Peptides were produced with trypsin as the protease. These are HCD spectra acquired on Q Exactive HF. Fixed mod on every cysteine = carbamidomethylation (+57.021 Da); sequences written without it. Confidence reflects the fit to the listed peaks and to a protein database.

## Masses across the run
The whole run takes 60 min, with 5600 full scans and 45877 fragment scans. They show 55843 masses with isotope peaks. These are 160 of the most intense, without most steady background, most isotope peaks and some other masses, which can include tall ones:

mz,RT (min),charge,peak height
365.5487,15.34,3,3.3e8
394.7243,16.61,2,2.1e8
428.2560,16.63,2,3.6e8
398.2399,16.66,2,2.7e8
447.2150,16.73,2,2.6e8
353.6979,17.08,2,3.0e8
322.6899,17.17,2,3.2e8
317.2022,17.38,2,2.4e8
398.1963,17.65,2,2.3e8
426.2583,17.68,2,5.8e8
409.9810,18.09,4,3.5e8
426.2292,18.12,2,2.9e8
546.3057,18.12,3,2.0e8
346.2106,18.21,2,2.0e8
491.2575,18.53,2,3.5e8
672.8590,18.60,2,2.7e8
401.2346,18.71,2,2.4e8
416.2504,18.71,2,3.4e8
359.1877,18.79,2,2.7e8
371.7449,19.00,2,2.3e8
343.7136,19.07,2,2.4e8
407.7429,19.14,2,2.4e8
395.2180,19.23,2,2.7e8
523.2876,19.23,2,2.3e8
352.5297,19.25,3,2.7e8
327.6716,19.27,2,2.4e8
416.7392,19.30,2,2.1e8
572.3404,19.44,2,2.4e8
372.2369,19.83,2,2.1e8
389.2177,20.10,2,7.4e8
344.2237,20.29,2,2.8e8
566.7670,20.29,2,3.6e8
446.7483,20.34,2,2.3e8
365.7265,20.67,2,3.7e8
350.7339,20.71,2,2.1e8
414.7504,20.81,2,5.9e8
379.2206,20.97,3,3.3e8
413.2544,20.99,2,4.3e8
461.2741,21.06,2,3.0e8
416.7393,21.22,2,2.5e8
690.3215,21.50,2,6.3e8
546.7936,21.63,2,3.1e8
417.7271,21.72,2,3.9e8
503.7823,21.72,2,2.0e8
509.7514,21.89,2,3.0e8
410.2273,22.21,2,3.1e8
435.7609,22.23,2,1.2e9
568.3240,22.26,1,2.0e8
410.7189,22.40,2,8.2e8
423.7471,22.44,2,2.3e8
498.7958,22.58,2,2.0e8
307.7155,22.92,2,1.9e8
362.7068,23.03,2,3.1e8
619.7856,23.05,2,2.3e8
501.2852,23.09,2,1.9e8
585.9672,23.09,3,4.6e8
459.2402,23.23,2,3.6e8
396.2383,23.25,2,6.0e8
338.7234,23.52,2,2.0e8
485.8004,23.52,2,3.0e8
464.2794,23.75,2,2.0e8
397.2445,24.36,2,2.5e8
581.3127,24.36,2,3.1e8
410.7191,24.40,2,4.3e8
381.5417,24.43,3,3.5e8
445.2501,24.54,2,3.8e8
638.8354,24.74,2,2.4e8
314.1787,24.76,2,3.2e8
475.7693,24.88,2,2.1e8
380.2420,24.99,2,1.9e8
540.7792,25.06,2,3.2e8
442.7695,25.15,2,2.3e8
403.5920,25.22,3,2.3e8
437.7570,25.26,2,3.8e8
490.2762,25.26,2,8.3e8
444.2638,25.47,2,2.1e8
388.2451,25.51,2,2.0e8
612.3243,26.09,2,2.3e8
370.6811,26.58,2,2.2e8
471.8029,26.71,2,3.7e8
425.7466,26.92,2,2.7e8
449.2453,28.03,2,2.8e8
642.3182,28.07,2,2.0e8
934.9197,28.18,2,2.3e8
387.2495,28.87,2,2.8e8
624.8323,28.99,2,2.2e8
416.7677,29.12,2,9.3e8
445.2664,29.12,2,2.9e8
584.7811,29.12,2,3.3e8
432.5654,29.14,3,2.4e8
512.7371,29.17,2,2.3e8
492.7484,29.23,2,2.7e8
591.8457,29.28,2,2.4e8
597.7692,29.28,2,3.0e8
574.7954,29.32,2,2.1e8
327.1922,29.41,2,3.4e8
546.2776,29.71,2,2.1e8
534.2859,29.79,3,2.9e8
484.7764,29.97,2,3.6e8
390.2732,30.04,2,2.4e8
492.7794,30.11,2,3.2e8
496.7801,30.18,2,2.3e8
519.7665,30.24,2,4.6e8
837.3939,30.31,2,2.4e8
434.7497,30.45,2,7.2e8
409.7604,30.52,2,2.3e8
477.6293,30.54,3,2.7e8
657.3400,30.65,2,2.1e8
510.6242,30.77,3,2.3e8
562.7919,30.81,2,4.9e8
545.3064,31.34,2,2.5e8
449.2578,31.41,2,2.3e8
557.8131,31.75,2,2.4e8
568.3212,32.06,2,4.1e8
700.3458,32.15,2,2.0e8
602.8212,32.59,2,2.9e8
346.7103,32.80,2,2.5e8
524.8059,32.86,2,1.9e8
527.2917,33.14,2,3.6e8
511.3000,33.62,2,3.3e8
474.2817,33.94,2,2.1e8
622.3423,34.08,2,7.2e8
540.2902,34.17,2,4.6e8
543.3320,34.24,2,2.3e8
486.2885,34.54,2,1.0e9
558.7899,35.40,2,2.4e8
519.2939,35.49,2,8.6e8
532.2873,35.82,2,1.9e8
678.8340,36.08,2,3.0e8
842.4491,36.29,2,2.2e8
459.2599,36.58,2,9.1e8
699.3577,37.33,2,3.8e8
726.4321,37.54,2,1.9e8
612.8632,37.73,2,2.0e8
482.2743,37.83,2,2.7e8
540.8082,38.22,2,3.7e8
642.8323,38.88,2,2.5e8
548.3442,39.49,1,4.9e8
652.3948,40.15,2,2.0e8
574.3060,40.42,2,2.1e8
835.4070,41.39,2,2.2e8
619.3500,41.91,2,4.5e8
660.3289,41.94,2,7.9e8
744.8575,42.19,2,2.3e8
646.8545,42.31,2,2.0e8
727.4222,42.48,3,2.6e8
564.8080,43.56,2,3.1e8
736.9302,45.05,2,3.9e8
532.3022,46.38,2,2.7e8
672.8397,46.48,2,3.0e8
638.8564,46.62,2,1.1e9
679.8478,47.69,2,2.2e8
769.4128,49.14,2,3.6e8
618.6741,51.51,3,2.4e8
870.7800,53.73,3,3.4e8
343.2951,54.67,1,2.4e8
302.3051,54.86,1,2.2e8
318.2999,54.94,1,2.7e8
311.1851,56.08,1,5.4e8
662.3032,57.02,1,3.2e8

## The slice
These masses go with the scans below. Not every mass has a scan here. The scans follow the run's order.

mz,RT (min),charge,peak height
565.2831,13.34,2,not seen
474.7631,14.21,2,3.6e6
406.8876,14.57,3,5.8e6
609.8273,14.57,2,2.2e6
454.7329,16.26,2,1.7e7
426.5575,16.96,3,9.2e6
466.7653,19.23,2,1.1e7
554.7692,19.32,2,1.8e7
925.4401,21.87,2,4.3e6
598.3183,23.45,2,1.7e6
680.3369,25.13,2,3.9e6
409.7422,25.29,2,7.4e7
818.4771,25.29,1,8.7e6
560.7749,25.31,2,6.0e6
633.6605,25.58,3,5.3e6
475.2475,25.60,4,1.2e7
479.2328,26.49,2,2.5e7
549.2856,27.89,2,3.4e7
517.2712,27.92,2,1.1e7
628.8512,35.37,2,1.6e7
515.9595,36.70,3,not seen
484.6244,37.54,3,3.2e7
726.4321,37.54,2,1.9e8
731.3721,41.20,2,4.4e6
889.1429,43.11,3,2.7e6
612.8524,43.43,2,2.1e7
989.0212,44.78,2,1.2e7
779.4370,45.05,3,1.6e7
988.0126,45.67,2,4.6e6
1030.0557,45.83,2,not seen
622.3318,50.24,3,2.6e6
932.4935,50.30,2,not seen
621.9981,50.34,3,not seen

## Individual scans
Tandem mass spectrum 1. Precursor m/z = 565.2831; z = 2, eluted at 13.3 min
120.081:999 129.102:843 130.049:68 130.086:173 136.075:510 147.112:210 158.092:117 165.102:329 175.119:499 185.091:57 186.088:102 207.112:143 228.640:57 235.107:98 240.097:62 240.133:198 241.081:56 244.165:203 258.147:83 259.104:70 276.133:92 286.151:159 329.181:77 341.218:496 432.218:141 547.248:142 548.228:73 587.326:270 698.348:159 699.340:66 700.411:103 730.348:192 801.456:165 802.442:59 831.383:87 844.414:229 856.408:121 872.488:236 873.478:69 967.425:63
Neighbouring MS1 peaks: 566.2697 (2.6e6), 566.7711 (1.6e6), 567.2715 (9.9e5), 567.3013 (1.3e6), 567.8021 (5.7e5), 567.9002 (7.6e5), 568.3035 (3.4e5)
Assignment: [Acetyl]-SRPLSDQER (0.99)
Assignments: 175.119 is y1 | 432.218 is y3 | 547.248 is y4 | 844.414 is y7 | 130.049 is b1 | 286.151 is b2 | 698.348 is b6 | 158.092 is y1-NH3 | 730.348 is y6-NH3 | 240.133 is b4-NH3²⁺

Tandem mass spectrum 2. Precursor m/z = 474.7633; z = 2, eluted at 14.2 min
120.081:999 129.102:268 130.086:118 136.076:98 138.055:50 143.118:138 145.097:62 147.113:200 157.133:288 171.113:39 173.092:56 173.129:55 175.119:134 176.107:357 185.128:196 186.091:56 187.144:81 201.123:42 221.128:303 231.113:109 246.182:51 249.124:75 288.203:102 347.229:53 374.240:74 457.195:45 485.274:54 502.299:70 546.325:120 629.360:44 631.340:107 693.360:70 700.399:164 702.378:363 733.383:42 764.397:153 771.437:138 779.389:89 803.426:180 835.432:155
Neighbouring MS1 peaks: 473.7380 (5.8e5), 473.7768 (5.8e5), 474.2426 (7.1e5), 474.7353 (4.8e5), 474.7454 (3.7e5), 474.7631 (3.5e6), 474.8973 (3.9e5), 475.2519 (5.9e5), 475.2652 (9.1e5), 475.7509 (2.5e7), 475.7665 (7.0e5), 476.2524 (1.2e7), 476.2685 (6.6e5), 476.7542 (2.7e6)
Assignment: IAAM[Oxidation]AQSLK (0.50); IAAM[Oxidation]AQSIK (0.50)
The I/L forms fit the peaks equally well.
Assignments, assuming the first: 147.113 is y1 | 347.229 is y3 | 546.325 is y5 | 693.360 is y6 | 764.397 is y7 | 835.432 is y8 | 185.128 is b2 | 129.102 is y1-H2O | 130.086 is y1-NH3 | 629.360 is y6-CH4SO | 700.399 is y7-CH4SO | 771.437 is y8-CH4SO | 157.133 is a2
Likely co-fragmented peptide: FTAEQGAVK, charge 2, m/z 475.75; its peaks: 246.182 is y2 | 249.124 is b2 | 374.240 is y4 | 502.299 is y5 | 631.340 is y6 | 702.378 is y7 | 803.426 is y8

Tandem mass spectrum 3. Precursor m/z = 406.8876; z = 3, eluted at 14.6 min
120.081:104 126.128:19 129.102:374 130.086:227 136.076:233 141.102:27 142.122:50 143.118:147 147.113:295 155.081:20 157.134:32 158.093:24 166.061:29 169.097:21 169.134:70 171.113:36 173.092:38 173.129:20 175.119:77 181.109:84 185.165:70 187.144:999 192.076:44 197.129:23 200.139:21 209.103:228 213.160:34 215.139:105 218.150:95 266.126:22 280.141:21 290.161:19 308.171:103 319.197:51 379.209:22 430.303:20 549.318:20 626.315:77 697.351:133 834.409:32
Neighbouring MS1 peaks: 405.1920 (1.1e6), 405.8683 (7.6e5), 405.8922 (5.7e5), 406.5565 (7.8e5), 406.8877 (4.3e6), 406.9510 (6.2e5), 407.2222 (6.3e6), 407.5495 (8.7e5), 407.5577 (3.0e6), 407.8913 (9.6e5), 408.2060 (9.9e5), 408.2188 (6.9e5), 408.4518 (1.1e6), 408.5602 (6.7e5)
Assignment: TLVAHASGYTAK (0.99)
Assignments: 147.113 is y1 | 218.150 is y2 | 319.197 is y3 | 626.315 is y6 | 697.351 is y7 | 834.409 is y8 | 215.139 is b2 | 129.102 is y1-H2O | 130.086 is y1-NH3 | 200.139 is y2-H2O | 197.129 is b2-H2O | 187.144 is a2 | 143.118 is VA-CO internal | 155.081 is TA-H2O internal | 171.113 is VA internal | 173.092 is TA internal | 181.109 is AH-CO internal | 185.165 is LV-CO internal | 209.103 is AH internal | 213.160 is LV internal | 280.141 is AHA internal | 308.171 is VAH internal | 379.209 is VAHA internal | 136.076 is Imm-Y

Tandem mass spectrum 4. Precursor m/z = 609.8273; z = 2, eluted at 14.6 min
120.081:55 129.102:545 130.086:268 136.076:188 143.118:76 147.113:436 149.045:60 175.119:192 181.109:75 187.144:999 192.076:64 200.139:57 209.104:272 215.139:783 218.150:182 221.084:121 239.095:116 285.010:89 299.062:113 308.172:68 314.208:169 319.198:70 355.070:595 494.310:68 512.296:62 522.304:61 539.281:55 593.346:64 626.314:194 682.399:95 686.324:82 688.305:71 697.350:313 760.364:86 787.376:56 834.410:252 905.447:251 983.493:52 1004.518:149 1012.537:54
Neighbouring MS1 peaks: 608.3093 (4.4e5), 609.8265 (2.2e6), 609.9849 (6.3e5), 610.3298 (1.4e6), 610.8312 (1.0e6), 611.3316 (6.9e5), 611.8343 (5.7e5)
Same neutral mass as scan 3, in a different charge state and at about the same time. Recurring here: scan 3's b2, y1, y2, y3, y6, y7 and y8.
Assignment: TLVAHASGYTAK (0.99)
Assignments: 147.113 is y1 | 218.150 is y2 | 319.198 is y3 | 539.281 is y5 | 626.314 is y6 | 697.350 is y7 | 834.410 is y8 | 905.447 is y9 | 1004.518 is y10 | 215.139 is b2 | 314.208 is b3 | 522.304 is b5 | 593.346 is b6 | 129.102 is y1-H2O | 130.086 is y1-NH3 | 200.139 is y2-H2O | 983.493 is b10-H2O | 187.144 is a2 | 494.310 is a5 | 181.109 is AH-CO internal | 209.104 is AH internal | 308.172 is VAH internal | 136.076 is Imm-Y

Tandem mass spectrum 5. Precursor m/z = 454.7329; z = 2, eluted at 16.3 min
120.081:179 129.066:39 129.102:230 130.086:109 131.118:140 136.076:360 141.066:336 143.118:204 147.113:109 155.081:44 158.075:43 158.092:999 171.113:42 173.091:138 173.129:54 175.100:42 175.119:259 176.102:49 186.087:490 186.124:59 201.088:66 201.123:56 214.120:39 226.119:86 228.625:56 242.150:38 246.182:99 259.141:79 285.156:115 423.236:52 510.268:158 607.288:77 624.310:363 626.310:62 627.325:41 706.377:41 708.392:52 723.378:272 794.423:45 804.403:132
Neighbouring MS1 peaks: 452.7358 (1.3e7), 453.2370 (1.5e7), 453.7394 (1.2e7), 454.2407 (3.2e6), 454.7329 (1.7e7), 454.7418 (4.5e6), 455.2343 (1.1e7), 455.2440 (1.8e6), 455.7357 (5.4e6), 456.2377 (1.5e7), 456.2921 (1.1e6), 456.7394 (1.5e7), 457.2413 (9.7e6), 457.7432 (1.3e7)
Assignment: NAVNSFTR (0.99)
Assignments: 175.119 is y1 | 423.236 is y3 | 510.268 is y4 | 624.310 is y5 | 723.378 is y6 | 794.423 is y7 | 186.087 is b2 | 285.156 is b3 | 259.141 is y2-NH3 | 607.288 is y5-NH3 | 158.092 is a2 | 143.118 is AV-CO internal | 171.113 is AV internal | 186.124 is VN-CO internal | 214.120 is VN internal | 120.081 is Imm-F

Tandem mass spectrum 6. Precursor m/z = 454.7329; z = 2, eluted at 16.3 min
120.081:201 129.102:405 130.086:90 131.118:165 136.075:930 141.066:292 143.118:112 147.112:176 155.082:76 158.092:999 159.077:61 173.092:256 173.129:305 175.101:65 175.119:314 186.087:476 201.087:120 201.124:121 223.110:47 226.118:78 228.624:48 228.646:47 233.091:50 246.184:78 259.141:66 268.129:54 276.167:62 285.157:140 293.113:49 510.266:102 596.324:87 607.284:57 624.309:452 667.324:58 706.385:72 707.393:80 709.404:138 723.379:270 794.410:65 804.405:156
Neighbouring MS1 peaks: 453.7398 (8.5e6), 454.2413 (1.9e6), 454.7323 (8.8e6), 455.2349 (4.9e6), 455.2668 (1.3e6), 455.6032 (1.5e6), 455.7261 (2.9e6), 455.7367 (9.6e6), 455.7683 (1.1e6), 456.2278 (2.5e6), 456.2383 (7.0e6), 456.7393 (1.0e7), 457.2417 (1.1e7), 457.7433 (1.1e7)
Same precursor as scan 5 and at about the same time. The peaks in common include that scan's b2, b3, y1, y4, y5, y6 and y7.
Assignment: NAVNSFTR (0.99)
Assignments: 175.119 is y1 | 276.167 is y2 | 510.266 is y4 | 624.309 is y5 | 723.379 is y6 | 794.410 is y7 | 186.087 is b2 | 285.157 is b3 | 259.141 is y2-NH3 | 607.284 is y5-NH3 | 268.129 is b3-NH3 | 158.092 is a2 | 120.081 is Imm-F

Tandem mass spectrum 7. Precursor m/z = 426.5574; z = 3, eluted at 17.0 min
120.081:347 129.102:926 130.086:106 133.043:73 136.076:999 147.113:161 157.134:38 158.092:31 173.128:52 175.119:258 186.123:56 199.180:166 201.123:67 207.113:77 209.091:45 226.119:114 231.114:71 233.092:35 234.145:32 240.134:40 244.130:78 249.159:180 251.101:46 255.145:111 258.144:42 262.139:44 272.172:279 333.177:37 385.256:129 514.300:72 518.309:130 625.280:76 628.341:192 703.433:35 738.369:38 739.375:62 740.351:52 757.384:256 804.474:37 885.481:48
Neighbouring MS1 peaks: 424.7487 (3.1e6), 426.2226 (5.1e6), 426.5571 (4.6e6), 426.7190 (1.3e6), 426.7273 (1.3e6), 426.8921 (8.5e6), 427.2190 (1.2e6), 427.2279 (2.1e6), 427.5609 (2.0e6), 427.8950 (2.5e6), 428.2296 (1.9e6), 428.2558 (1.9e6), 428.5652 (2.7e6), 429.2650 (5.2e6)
Assignment: LYDKENELPR isolated at M+1 (0.99)
Assignments: 175.119 is y1 | 272.172 is y2 | 385.256 is y3 | 514.300 is y4 | 628.341 is y5 | 757.384 is y6 | 885.481 is y7 | 158.092 is y1-NH3 | 255.145 is y2-NH3 | 739.375 is y6-H2O | 740.351 is y6-NH3 | 249.159 is a2 | 240.134 is KE-H2O internal | 244.130 is DK internal | 258.144 is KE internal | 136.076 is Imm-Y

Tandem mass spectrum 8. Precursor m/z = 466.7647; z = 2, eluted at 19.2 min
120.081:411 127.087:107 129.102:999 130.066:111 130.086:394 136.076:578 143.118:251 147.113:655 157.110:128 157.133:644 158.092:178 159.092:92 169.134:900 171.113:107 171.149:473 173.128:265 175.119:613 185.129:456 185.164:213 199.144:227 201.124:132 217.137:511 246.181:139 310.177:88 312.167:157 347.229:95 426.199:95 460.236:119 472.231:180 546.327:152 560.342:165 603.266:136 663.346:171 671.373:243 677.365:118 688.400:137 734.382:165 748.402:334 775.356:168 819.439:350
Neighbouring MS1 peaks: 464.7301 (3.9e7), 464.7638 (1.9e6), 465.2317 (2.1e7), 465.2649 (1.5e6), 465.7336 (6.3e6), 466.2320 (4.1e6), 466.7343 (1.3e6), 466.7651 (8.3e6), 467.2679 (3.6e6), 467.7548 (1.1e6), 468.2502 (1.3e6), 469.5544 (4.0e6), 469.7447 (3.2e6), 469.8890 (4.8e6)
Assignment: IAAMAQSLK (0.50); IAAMAQSIK (0.50)
The I/L forms fit the peaks equally well.
Assignments, assuming the first: 147.113 is y1 | 347.229 is y3 | 546.327 is y5 | 677.365 is y6 | 748.402 is y7 | 819.439 is y8 | 185.129 is b2 | 129.102 is y1-H2O | 130.086 is y1-NH3 | 157.133 is a2

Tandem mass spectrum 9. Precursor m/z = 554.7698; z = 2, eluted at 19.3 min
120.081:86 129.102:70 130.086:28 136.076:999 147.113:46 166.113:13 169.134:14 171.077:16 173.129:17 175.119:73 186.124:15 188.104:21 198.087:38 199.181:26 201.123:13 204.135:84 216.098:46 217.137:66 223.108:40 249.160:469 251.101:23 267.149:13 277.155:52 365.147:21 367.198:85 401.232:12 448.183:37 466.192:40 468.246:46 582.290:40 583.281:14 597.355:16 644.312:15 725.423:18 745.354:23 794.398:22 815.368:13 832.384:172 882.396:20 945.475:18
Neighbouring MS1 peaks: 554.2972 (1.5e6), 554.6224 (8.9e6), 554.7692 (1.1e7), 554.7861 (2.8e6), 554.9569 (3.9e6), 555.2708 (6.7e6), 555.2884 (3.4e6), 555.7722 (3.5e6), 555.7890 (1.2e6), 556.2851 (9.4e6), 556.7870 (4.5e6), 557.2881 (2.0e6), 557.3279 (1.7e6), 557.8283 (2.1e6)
Assignment: YISYNTYGK (0.99)
Assignments: 147.113 is y1 | 204.135 is y2 | 367.198 is y3 | 468.246 is y4 | 582.290 is y5 | 745.354 is y6 | 832.384 is y7 | 945.475 is y8 | 277.155 is b2 | 129.102 is y1-H2O | 130.086 is y1-NH3 | 186.124 is y2-H2O | 249.160 is a2 | 173.129 is IS-CO internal | 188.104 is NT-CO internal | 198.087 is NT-H2O internal | 201.123 is IS internal | 216.098 is NT internal | 223.108 is SY-CO internal | 251.101 is SY internal | 365.147 is SYN internal | 466.192 is SYNT internal | 136.076 is Imm-Y

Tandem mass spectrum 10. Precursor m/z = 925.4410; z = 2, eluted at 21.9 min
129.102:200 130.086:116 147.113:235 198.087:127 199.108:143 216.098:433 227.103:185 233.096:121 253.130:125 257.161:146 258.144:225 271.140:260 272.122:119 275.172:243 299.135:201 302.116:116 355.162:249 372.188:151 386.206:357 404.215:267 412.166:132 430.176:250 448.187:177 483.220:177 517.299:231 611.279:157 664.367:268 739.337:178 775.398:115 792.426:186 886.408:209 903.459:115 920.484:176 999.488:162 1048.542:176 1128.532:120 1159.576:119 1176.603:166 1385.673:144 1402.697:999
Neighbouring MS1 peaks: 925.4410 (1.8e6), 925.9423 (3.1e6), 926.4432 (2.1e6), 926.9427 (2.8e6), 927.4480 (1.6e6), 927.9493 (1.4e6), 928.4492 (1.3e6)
Assignment: AGSMTPEQQQQFIEQK (0.99)
Assignments: 147.113 is y1 | 275.172 is y2 | 404.215 is y3 | 517.299 is y4 | 664.367 is y5 | 792.426 is y6 | 920.484 is y7 | 1048.542 is y8 | 1176.603 is y9 | 1402.697 is y11 | 216.098 is b3 | 448.187 is b5 | 129.102 is y1-H2O | 130.086 is y1-NH3 | 257.161 is y2-H2O | 258.144 is y2-NH3 | 386.206 is y3-H2O | 775.398 is y6-NH3 | 903.459 is y7-NH3 | 1159.576 is y9-NH3 | 1385.673 is y11-NH3 | 198.087 is b3-H2O | 430.176 is b5-H2O | 199.108 is TP internal | 227.103 is PE internal | 233.096 is MT internal | 355.162 is PEQ internal | 483.220 is PEQQ internal | 611.279 is PEQQQ internal | 739.337 is PEQQQQ internal

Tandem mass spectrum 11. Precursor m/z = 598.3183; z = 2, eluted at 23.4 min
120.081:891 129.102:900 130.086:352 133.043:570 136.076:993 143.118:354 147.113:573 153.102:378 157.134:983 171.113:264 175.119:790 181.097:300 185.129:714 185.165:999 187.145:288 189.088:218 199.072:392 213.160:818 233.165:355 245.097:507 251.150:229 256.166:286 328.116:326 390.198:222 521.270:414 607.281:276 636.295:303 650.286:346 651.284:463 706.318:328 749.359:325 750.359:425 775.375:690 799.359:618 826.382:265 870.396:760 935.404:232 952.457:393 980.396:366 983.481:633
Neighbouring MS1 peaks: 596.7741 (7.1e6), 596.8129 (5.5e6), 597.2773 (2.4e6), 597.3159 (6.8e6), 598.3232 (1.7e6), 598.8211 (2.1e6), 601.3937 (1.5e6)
Assignment: VLLAYDSSTAR (0.99)
Assignments: 175.119 is y1 | 521.270 is y5 | 636.295 is y6 | 799.359 is y7 | 870.396 is y8 | 983.481 is y9 | 213.160 is b2 | 185.165 is a2 | 136.076 is Imm-Y

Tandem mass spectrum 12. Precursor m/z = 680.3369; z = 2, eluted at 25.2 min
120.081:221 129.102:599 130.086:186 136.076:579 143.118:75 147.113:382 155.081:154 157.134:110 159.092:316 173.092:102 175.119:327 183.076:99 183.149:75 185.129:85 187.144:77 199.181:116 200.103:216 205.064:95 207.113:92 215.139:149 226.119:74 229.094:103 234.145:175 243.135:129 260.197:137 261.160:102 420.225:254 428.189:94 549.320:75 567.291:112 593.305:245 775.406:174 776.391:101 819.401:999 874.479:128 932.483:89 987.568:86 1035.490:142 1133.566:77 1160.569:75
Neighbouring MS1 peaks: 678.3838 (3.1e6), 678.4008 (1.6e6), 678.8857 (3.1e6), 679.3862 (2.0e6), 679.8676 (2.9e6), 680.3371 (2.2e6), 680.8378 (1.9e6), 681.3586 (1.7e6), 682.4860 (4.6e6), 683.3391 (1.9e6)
Assignment: AQNNIPEPFSSR (0.90)
Assignments: 175.119 is y1 | 593.305 is y5 | 819.401 is y7 | 932.483 is y8 | 1160.569 is y10 | 200.103 is b2 | 428.189 is b4 | 183.076 is b2-NH3 | 120.081 is Imm-F

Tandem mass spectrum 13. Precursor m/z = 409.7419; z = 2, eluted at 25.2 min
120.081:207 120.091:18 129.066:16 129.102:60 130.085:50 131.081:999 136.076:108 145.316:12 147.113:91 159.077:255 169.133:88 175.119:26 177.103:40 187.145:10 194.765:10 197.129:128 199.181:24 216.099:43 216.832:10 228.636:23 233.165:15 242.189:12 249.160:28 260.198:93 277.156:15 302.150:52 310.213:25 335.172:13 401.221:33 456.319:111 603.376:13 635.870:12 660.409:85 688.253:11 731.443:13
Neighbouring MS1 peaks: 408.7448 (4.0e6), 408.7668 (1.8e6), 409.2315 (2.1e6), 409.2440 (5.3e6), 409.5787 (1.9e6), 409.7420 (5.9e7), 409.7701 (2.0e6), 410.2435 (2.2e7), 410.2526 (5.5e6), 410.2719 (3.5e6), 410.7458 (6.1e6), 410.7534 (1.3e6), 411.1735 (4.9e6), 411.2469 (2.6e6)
Assignment: SAGFPVIK (0.99)
Assignments: 147.113 is y1 | 260.198 is y2 | 456.319 is y4 | 660.409 is y6 | 731.443 is y7 | 159.077 is b2 | 216.099 is b3 | 129.102 is y1-H2O | 130.085 is y1-NH3 | 131.081 is a2 | 129.066 is AG internal | 169.133 is PV-CO internal | 197.129 is PV internal | 302.150 is GFP internal | 310.213 is PVI internal | 401.221 is GFPV internal | 120.081 is Imm-F

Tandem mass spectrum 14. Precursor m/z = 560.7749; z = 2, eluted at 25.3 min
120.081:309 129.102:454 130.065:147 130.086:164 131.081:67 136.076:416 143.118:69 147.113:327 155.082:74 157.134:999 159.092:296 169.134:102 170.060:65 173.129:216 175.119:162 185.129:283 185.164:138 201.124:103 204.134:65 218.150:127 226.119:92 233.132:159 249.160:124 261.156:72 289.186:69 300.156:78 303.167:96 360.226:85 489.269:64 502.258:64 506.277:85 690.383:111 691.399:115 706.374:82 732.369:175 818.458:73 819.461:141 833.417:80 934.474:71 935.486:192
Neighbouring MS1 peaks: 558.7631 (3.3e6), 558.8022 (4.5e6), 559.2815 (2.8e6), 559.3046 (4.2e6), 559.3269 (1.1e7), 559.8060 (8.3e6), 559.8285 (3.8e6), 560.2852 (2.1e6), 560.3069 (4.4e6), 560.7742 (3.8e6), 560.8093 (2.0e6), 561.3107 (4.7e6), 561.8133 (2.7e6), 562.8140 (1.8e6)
Assignment: WTTPSGASWK (0.90)
Assignments: 147.113 is y1 | 732.369 is y7 | 833.417 is y8 | 934.474 is y9 | 129.102 is y1-H2O | 130.086 is y1-NH3 | 159.092 is Imm-W

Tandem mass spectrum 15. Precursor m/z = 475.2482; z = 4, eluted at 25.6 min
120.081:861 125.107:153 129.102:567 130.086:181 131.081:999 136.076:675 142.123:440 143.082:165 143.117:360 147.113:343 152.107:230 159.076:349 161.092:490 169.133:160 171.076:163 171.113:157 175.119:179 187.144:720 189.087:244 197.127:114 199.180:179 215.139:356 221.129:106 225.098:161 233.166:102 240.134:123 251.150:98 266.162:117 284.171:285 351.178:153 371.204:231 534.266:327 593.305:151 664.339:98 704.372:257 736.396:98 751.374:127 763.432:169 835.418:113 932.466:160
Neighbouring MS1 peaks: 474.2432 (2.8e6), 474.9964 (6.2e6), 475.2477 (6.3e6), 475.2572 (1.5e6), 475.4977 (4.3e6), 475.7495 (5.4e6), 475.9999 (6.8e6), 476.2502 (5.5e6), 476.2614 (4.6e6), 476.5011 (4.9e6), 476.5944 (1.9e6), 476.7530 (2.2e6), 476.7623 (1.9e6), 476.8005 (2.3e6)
Assignment: LTSAGGVHIEPMGIYSHK isolated at M+1 (0.90)
Assignments: 147.113 is y1 | 284.171 is y2 | 371.204 is y3 | 534.266 is y4 | 704.372 is y6 | 835.418 is y7 | 932.466 is y8 | 215.139 is b2 | 129.102 is y1-H2O | 130.086 is y1-NH3 | 266.162 is y2-H2O | 197.127 is b2-H2O | 187.144 is a2 | 351.178 is GGVH internal | 136.076 is Imm-Y

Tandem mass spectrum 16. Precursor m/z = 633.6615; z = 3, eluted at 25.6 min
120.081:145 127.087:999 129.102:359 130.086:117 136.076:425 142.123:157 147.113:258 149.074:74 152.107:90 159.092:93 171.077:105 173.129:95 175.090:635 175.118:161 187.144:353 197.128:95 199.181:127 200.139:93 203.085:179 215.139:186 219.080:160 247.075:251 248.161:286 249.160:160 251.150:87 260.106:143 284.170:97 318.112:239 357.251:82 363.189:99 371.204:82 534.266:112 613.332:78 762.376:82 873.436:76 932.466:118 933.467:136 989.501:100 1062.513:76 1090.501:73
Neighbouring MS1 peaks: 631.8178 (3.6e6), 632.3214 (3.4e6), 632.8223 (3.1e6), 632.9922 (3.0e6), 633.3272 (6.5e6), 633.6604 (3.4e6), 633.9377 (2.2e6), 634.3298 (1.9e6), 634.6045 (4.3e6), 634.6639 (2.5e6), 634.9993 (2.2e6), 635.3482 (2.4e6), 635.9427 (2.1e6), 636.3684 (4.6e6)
Assignment: LTSAGGVHIEPMGIYSHK isolated at M+2 (0.90)
Assignments: 147.113 is y1 | 284.170 is y2 | 371.204 is y3 | 534.266 is y4 | 932.466 is y8 | 215.139 is b2 | 129.102 is y1-H2O | 130.086 is y1-NH3 | 197.128 is b2-H2O | 187.144 is a2 | 136.076 is Imm-Y | 933.467 is y8 13C

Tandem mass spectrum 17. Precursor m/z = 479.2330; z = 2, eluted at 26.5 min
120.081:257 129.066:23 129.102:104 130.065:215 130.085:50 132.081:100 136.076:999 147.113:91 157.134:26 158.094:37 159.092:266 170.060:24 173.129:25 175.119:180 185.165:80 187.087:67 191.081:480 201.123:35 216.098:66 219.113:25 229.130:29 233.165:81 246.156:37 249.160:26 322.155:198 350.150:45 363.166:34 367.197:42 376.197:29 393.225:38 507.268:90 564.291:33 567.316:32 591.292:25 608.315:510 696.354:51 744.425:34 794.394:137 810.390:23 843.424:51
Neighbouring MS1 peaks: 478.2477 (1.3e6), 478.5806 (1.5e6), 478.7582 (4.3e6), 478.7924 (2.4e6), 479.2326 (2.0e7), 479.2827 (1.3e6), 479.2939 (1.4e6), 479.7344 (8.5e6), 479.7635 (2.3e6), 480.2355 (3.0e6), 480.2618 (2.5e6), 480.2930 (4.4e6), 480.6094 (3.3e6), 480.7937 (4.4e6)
Assignment: YWTNFAR (0.99)
Assignments: 175.119 is y1 | 246.156 is y2 | 393.225 is y3 | 507.268 is y4 | 608.315 is y5 | 794.394 is y6 | 350.150 is b2 | 158.094 is y1-NH3 | 229.130 is y2-NH3 | 376.197 is y3-NH3 | 591.292 is y5-NH3 | 322.155 is a2 | 216.098 is TN internal | 219.113 is FA internal | 363.166 is TNF internal | 120.081 is Imm-F | 136.076 is Imm-Y | 159.092 is Imm-W
Likely co-fragmented peptide: IFESLGYK, charge 2, m/z 478.76; its peaks: 147.113 is y1 | 367.197 is y3 | 567.316 is y5 | 696.354 is y6 | 843.424 is y7

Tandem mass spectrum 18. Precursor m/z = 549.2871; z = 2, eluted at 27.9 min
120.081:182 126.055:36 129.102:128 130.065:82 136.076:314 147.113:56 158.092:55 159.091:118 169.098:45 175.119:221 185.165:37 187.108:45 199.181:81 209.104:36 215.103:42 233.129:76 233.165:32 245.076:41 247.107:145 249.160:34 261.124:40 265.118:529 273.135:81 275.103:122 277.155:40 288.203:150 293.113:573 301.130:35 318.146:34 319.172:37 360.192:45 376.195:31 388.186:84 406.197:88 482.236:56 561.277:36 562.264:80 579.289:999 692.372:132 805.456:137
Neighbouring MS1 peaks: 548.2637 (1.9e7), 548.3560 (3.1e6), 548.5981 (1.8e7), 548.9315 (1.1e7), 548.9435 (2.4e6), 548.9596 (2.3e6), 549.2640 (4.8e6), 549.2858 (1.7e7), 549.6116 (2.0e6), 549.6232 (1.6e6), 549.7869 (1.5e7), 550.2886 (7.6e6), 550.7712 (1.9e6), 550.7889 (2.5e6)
Assignment: EYLIPYGSR (0.95)
Assignments: 175.119 is y1 | 319.172 is y3 | 482.236 is y4 | 579.289 is y5 | 692.372 is y6 | 805.456 is y7 | 293.113 is b2 | 406.197 is b3 | 158.092 is y1-NH3 | 561.277 is y5-H2O | 562.264 is y5-NH3 | 275.103 is b2-H2O | 388.186 is b3-H2O | 265.118 is a2 | 233.129 is PY-CO internal | 249.160 is YL-CO internal | 261.124 is PY internal | 277.155 is YL internal | 318.146 is PYG internal | 136.076 is Imm-Y

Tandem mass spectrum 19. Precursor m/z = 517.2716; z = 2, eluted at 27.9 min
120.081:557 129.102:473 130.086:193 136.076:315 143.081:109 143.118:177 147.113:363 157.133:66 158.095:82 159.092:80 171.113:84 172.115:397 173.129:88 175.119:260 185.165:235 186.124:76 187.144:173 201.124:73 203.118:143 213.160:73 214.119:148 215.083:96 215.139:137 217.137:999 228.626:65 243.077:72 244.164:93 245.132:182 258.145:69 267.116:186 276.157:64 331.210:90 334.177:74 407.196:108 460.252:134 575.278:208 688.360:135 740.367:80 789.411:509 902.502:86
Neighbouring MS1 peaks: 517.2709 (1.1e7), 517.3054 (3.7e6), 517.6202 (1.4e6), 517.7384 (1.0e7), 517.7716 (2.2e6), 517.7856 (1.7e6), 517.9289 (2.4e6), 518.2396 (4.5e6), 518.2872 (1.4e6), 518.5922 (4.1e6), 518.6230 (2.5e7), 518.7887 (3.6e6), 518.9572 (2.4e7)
Assignment: MLTLDEVGR (0.99)
Assignments: 175.119 is y1 | 331.210 is y3 | 460.252 is y4 | 575.278 is y5 | 688.360 is y6 | 789.411 is y7 | 902.502 is y8 | 245.132 is b2 | 158.095 is y1-NH3 | 217.137 is a2

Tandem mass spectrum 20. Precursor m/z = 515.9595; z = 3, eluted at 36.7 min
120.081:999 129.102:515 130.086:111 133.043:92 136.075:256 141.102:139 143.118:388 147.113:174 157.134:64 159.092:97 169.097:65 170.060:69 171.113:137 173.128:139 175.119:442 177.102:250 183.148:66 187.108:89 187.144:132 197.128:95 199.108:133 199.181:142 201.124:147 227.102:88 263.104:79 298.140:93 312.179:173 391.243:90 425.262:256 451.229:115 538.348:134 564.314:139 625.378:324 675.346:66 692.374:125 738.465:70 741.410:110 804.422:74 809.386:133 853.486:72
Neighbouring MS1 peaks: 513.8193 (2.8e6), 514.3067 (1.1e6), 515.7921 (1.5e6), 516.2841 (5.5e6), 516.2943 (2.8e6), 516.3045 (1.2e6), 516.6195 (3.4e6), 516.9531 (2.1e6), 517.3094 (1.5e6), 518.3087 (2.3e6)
Assignment: KLEAELGIQLFER (0.90)
Assignments: 175.119 is y1 | 451.229 is y3 | 564.314 is y4 | 692.374 is y5 | 741.410 is b7 | 675.346 is y5-NH3 | 120.081 is Imm-F

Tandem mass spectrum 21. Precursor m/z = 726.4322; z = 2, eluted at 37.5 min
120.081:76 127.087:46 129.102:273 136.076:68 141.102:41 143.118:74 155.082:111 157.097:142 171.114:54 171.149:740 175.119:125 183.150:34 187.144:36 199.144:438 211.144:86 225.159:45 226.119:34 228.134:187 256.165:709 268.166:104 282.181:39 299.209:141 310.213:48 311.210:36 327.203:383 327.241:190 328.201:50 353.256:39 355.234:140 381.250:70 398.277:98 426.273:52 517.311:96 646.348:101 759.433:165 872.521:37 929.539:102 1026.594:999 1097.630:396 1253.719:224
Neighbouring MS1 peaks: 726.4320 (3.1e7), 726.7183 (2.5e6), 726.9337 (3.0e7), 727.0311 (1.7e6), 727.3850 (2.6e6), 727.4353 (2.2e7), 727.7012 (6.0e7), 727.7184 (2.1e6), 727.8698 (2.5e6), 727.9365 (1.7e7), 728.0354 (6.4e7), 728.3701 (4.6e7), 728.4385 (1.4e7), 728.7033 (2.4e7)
Assignment: VVGVAPGILEATGLR (0.99)
Assignments: 175.119 is y1 | 517.311 is y5 | 646.348 is y6 | 759.433 is y7 | 872.521 is y8 | 929.539 is y9 | 1026.594 is y10 | 1097.630 is y11 | 1253.719 is y13 | 199.144 is b2 | 256.165 is b3 | 355.234 is b4 | 426.273 is b5 | 328.201 is y3-NH3 | 171.149 is a2 | 327.241 is a4 | 398.277 is a5 | 127.087 is PG-CO internal | 129.102 is VG-CO internal | 143.118 is VA-CO internal | 155.082 is PG internal | 157.097 is VG internal | 171.114 is VA internal | 226.119 is APG internal | 228.134 is GVA internal | 268.166 is VAP internal | 327.203 is VGVA internal | 381.250 is PGIL internal

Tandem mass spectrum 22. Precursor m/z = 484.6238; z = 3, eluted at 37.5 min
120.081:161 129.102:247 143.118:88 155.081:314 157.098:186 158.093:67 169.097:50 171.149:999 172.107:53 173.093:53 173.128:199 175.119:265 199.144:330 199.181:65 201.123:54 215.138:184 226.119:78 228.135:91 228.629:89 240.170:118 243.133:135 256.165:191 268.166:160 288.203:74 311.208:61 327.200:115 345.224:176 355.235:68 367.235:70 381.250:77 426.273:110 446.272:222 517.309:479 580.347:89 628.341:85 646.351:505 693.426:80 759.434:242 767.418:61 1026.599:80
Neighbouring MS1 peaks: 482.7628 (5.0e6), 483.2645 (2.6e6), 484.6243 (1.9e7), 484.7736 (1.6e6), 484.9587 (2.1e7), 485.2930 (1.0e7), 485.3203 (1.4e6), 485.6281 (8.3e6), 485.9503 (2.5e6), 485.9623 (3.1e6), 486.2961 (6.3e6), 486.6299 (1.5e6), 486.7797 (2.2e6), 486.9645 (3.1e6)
The same neutral mass as scan 21, at another charge and at about the same time. Recurring here: scan 21's b3, b4, b5, y1, y5, y6, y7 and y10.
Assignment: VVGVAPGILEATGLR (0.99)
Assignments: 175.119 is y1 | 288.203 is y2 | 345.224 is y3 | 446.272 is y4 | 517.309 is y5 | 646.351 is y6 | 759.434 is y7 | 1026.599 is y10 | 199.144 is b2 | 256.165 is b3 | 355.235 is b4 | 426.273 is b5 | 580.347 is b7 | 693.426 is b8 | 158.093 is y1-NH3 | 628.341 is y6-H2O | 171.149 is a2 | 129.102 is VG-CO internal | 155.081 is PG internal | 157.098 is VG internal | 169.097 is AP internal | 173.093 is AT internal | 215.138 is LE-CO internal | 226.119 is APG internal | 228.135 is GVA internal | 243.133 is LE internal | 268.166 is VAP internal | 327.200 is VGVA internal | 381.250 is PGIL internal

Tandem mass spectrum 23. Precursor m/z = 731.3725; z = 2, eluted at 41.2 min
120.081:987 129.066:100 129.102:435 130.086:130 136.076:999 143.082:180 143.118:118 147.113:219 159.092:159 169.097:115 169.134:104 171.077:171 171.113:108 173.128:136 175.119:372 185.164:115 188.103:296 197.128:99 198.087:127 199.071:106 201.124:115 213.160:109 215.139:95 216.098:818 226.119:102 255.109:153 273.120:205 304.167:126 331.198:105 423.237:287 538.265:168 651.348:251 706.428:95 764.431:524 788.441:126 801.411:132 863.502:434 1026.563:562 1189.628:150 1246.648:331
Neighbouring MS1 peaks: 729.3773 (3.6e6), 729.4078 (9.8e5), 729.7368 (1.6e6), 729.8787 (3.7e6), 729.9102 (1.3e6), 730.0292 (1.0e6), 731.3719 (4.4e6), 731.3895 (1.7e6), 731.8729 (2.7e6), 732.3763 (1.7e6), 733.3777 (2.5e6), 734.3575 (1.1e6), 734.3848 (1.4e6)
Assignment: unassigned

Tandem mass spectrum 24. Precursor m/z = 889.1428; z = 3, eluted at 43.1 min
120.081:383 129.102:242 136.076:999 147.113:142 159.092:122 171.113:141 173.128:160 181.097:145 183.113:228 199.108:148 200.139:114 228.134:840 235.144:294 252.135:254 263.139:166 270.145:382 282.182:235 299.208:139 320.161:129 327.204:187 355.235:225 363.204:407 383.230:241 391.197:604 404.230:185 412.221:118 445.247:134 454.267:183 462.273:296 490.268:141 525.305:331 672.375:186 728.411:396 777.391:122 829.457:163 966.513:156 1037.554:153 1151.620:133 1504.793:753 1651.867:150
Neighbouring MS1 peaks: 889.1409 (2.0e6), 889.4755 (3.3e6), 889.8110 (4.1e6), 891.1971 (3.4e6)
Assignment: AGVYVPTAIAAFPQEIAHTPQVWAK (0.90)
Assignments: 147.113 is y1 | 404.230 is y3 | 728.411 is y6 | 829.457 is y7 | 966.513 is y8 | 1037.554 is y9 | 1504.793 is y13 | 1651.867 is y14 | 228.134 is b3 | 391.197 is b4 | 490.268 is b5 | 129.102 is y1-H2O | 200.139 is a3 | 363.204 is a4 | 462.273 is a5 | 171.113 is PT-CO internal | 181.097 is PT-H2O internal | 199.108 is PT internal | 235.144 is VY-CO internal | 252.135 is PTA-H2O internal | 263.139 is VY internal | 270.145 is PTA internal | 320.161 is GVY internal | 327.204 is AIAA internal | 383.230 is PTAI internal | 454.267 is PTAIA internal | 525.305 is PTAIAA internal | 120.081 is Imm-F | 136.076 is Imm-Y | 159.092 is Imm-W

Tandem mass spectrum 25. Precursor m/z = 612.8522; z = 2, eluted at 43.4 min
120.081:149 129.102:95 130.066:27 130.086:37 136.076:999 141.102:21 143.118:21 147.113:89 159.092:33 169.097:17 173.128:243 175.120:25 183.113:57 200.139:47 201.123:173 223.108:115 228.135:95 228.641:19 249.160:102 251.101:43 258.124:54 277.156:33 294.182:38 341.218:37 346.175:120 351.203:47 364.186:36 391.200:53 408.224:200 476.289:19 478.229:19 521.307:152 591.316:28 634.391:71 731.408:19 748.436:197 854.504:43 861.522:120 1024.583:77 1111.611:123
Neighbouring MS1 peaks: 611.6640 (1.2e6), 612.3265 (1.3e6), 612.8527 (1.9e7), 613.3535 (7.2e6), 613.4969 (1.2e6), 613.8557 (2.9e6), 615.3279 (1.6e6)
Assignment: ISYLNILGGFK (0.99)
Assignments: 147.113 is y1 | 294.182 is y2 | 351.203 is y3 | 408.224 is y4 | 521.307 is y5 | 634.391 is y6 | 748.436 is y7 | 861.522 is y8 | 1024.583 is y9 | 1111.611 is y10 | 201.123 is b2 | 364.186 is b3 | 591.316 is b5 | 129.102 is y1-H2O | 130.086 is y1-NH3 | 277.156 is y2-NH3 | 391.200 is y4-NH3 | 731.408 is y7-NH3 | 183.113 is b2-H2O | 346.175 is b3-H2O | 173.128 is a2 | 200.139 is LN-CO internal | 223.108 is SY-CO internal | 228.135 is LN internal | 251.101 is SY internal | 341.218 is LNI internal | 478.229 is SYLN internal | 120.081 is Imm-F | 136.076 is Imm-Y

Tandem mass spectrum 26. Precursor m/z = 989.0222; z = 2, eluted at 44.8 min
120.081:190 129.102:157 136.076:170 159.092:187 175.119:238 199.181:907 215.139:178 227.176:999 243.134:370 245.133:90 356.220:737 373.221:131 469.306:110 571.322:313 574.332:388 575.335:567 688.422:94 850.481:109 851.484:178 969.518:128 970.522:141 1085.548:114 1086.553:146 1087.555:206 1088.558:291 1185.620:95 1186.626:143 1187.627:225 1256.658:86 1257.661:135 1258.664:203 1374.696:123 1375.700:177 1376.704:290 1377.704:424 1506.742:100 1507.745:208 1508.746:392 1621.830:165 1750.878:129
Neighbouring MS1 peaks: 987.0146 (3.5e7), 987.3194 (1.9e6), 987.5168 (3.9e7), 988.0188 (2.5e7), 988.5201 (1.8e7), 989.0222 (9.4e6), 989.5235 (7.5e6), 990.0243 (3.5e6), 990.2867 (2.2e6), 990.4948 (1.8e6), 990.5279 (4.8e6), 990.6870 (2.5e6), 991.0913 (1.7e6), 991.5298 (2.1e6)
Assignment: ILELMQAVDDYIPTPTR isolated at M+2 (0.70)
Assignments: 175.119 is y1 | 373.221 is y3 | 571.322 is y5 | 1375.700 is y12 | 1506.742 is y13 | 227.176 is b2 | 356.220 is b3 | 469.306 is b4 | 199.181 is a2 | 136.076 is Imm-Y | 1376.704 is y12 13C | 1377.704 is y12 13C2 | 1507.745 is y13 13C | 1508.746 is y13 13C2

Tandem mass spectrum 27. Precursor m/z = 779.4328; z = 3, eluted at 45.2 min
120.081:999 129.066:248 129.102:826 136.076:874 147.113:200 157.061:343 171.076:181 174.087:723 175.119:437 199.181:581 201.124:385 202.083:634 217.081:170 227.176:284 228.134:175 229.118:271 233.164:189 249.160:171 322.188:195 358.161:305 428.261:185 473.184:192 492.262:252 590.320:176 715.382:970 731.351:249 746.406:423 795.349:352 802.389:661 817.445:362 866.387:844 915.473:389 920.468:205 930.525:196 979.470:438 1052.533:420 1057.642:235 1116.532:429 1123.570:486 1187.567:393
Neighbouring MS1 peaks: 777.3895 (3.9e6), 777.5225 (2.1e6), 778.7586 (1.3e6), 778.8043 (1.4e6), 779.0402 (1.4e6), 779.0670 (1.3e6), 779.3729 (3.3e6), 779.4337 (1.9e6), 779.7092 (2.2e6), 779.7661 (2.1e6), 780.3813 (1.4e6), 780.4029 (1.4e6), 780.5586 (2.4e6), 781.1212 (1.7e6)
Assignment: IIGDGLPNANTVQLLAGVVDQTK (0.90)
Assignments: 147.113 is y1 | 590.320 is y5 | 746.406 is y7 | 817.445 is y8 | 930.525 is y9 | 227.176 is b2 | 129.102 is y1-H2O | 199.181 is a2

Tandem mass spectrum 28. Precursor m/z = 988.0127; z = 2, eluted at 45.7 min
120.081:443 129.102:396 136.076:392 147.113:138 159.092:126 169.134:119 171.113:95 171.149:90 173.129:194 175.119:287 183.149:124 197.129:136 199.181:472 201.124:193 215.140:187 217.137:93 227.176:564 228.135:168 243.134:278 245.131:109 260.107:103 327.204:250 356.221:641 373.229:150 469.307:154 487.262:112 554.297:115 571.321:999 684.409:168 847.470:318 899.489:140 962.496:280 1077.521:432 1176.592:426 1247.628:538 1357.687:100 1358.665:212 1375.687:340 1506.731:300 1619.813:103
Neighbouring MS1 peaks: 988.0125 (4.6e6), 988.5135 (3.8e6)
Assignment: ILELMQAVDDYIPTPTR (0.99)
Assignments: 175.119 is y1 | 571.321 is y5 | 684.409 is y6 | 847.470 is y7 | 962.496 is y8 | 1077.521 is y9 | 1176.592 is y10 | 1247.628 is y11 | 1375.687 is y12 | 1506.731 is y13 | 1619.813 is y14 | 227.176 is b2 | 356.221 is b3 | 469.307 is b4 | 554.297 is y5-NH3 | 1357.687 is y12-H2O | 1358.665 is y12-NH3 | 199.181 is a2 | 171.113 is AV internal | 215.140 is LE-CO internal | 217.137 is LM-CO internal | 243.134 is LE internal | 245.131 is LM internal | 260.107 is MQ internal | 487.262 is LELM internal | 136.076 is Imm-Y

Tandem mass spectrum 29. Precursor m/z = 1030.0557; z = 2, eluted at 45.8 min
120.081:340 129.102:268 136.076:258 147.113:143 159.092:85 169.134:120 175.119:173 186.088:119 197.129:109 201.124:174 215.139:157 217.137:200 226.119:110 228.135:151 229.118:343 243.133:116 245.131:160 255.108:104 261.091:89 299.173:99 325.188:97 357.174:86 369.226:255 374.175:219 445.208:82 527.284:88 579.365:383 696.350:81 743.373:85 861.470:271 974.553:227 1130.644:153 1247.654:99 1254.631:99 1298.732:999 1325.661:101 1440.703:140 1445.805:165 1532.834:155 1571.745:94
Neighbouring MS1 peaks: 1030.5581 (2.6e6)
Assignment: VEINASFPAGVIGSTIENLK (0.90)
Assignments: 147.113 is y1 | 861.470 is y8 | 974.553 is y9 | 1130.644 is y11 | 1298.732 is y13 | 1445.805 is y14 | 1532.834 is y15 | 229.118 is b2 | 527.284 is b5 | 129.102 is y1-H2O | 743.373 is b7-H2O | 201.124 is a2 | 186.088 is NA internal | 197.129 is TI-H2O internal | 215.139 is TI internal | 226.119 is PAG internal | 228.135 is IN internal | 243.133 is EI internal | 299.173 is INA internal | 325.188 is PAGV internal | 120.081 is Imm-F

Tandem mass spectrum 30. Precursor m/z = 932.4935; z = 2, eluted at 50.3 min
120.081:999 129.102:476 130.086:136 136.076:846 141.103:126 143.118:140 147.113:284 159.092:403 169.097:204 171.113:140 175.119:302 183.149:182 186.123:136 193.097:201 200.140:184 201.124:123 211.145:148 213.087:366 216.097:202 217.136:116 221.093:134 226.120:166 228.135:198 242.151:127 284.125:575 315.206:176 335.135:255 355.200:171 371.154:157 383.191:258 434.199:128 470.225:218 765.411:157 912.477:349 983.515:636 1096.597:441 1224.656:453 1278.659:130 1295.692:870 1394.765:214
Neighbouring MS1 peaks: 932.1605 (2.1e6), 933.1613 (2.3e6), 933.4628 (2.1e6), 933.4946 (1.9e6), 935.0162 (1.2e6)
Assignment: VSPDAVAQLAFQMAFLR (0.99)
Assignments: 175.119 is y1 | 765.411 is y6 | 912.477 is y7 | 983.515 is y8 | 1096.597 is y9 | 1224.656 is y10 | 1295.692 is y11 | 1394.765 is y12 | 470.225 is b5 | 1278.659 is y11-NH3 | 169.097 is b2-H2O | 143.118 is AV-CO internal | 171.113 is AV internal | 213.087 is PD internal | 242.151 is QL internal | 284.125 is PDA internal | 371.154 is SPDA internal | 383.191 is PDAV internal | 120.081 is Imm-F

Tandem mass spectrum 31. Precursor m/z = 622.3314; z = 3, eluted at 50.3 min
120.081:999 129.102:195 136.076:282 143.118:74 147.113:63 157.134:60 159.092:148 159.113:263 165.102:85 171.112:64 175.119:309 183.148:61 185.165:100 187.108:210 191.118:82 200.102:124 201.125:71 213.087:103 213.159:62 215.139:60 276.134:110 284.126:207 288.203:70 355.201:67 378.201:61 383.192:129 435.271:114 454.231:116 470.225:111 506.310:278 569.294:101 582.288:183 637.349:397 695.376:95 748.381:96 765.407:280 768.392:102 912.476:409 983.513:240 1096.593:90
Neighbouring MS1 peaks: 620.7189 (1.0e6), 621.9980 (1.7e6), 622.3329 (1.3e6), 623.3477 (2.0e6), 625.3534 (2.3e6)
Assignment: VSPDAVAQLAFQMAFLR isolated at M+1 (0.99)
Assignments: 175.119 is y1 | 288.203 is y2 | 435.271 is y3 | 506.310 is y4 | 637.349 is y5 | 765.407 is y6 | 912.476 is y7 | 983.513 is y8 | 1096.593 is y9 | 187.108 is b2 | 470.225 is b5 | 569.294 is b6 | 768.392 is b8 | 748.381 is y6-NH3 | 159.113 is a2 | 143.118 is AV-CO internal | 171.112 is AV internal | 200.102 is AQ internal | 213.087 is PD internal | 276.134 is FQ internal | 284.126 is PDA internal | 383.192 is PDAV internal | 454.231 is PDAVA internal | 582.288 is PDAVAQ internal | 120.081 is Imm-F

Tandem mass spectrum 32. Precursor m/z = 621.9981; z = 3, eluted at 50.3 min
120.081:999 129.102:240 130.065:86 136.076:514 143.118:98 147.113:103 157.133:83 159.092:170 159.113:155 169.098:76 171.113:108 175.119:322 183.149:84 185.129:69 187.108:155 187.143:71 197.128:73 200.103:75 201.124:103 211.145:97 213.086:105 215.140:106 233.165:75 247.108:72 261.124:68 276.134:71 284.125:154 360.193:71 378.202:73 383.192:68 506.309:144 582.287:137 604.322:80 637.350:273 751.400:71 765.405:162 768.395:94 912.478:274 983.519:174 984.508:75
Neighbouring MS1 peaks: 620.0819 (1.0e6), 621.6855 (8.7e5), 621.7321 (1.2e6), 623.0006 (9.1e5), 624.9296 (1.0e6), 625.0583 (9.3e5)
The same neutral mass as scan 30, at another charge and at about the same time. Shared peaks include that scan's y1, y6, y7 and y8.
Assignment: VSPDAVAQLAFQMAFLR (0.99)
Assignments: 175.119 is y1 | 506.309 is y4 | 637.350 is y5 | 765.405 is y6 | 912.478 is y7 | 983.519 is y8 | 187.108 is b2 | 768.395 is b8 | 604.322 is y10-NH3²⁺ | 169.098 is b2-H2O | 159.113 is a2 | 143.118 is AV-CO internal | 157.133 is LA-CO internal | 171.113 is AV internal | 185.129 is LA internal | 200.103 is AQ internal | 213.086 is PD internal | 276.134 is FQ internal | 284.125 is PDA internal | 383.192 is PDAV internal | 582.287 is PDAVAQ internal | 120.081 is Imm-F

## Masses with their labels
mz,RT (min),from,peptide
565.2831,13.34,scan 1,[Acetyl]-SRPLSDQER
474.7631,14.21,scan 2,IAAM[Oxidation]AQSLK (I or L uncertain)
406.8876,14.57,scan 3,TLVAHASGYTAK
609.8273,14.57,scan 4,TLVAHASGYTAK
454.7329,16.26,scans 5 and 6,NAVNSFTR
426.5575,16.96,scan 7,LYDKENELPR isolated at M+1
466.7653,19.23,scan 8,IAAMAQSLK (I or L uncertain)
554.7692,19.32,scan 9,YISYNTYGK
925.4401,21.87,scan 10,AGSMTPEQQQQFIEQK
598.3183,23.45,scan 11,VLLAYDSSTAR
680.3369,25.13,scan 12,AQNNIPEPFSSR
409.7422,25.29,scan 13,SAGFPVIK
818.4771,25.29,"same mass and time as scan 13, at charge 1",SAGFPVIK
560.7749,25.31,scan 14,WTTPSGASWK
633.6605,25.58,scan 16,LTSAGGVHIEPMGIYSHK isolated at M+2
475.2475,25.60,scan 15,LTSAGGVHIEPMGIYSHK isolated at M+1
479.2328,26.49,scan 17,YWTNFAR
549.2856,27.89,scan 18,EYLIPYGSR
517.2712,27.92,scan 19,MLTLDEVGR
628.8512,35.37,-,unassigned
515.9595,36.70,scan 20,KLEAELGIQLFER
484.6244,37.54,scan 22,VVGVAPGILEATGLR
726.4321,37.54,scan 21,VVGVAPGILEATGLR
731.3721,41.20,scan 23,unassigned
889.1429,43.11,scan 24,AGVYVPTAIAAFPQEIAHTPQVWAK
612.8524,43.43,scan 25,ISYLNILGGFK
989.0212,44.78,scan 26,ILELMQAVDDYIPTPTR isolated at M+2 (uncertain)
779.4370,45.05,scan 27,IIGDGLPNANTVQLLAGVVDQTK
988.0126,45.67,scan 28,ILELMQAVDDYIPTPTR
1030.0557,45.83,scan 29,VEINASFPAGVIGSTIENLK
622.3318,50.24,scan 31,VSPDAVAQLAFQMAFLR isolated at M+1
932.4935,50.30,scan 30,VSPDAVAQLAFQMAFLR
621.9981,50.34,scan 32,VSPDAVAQLAFQMAFLR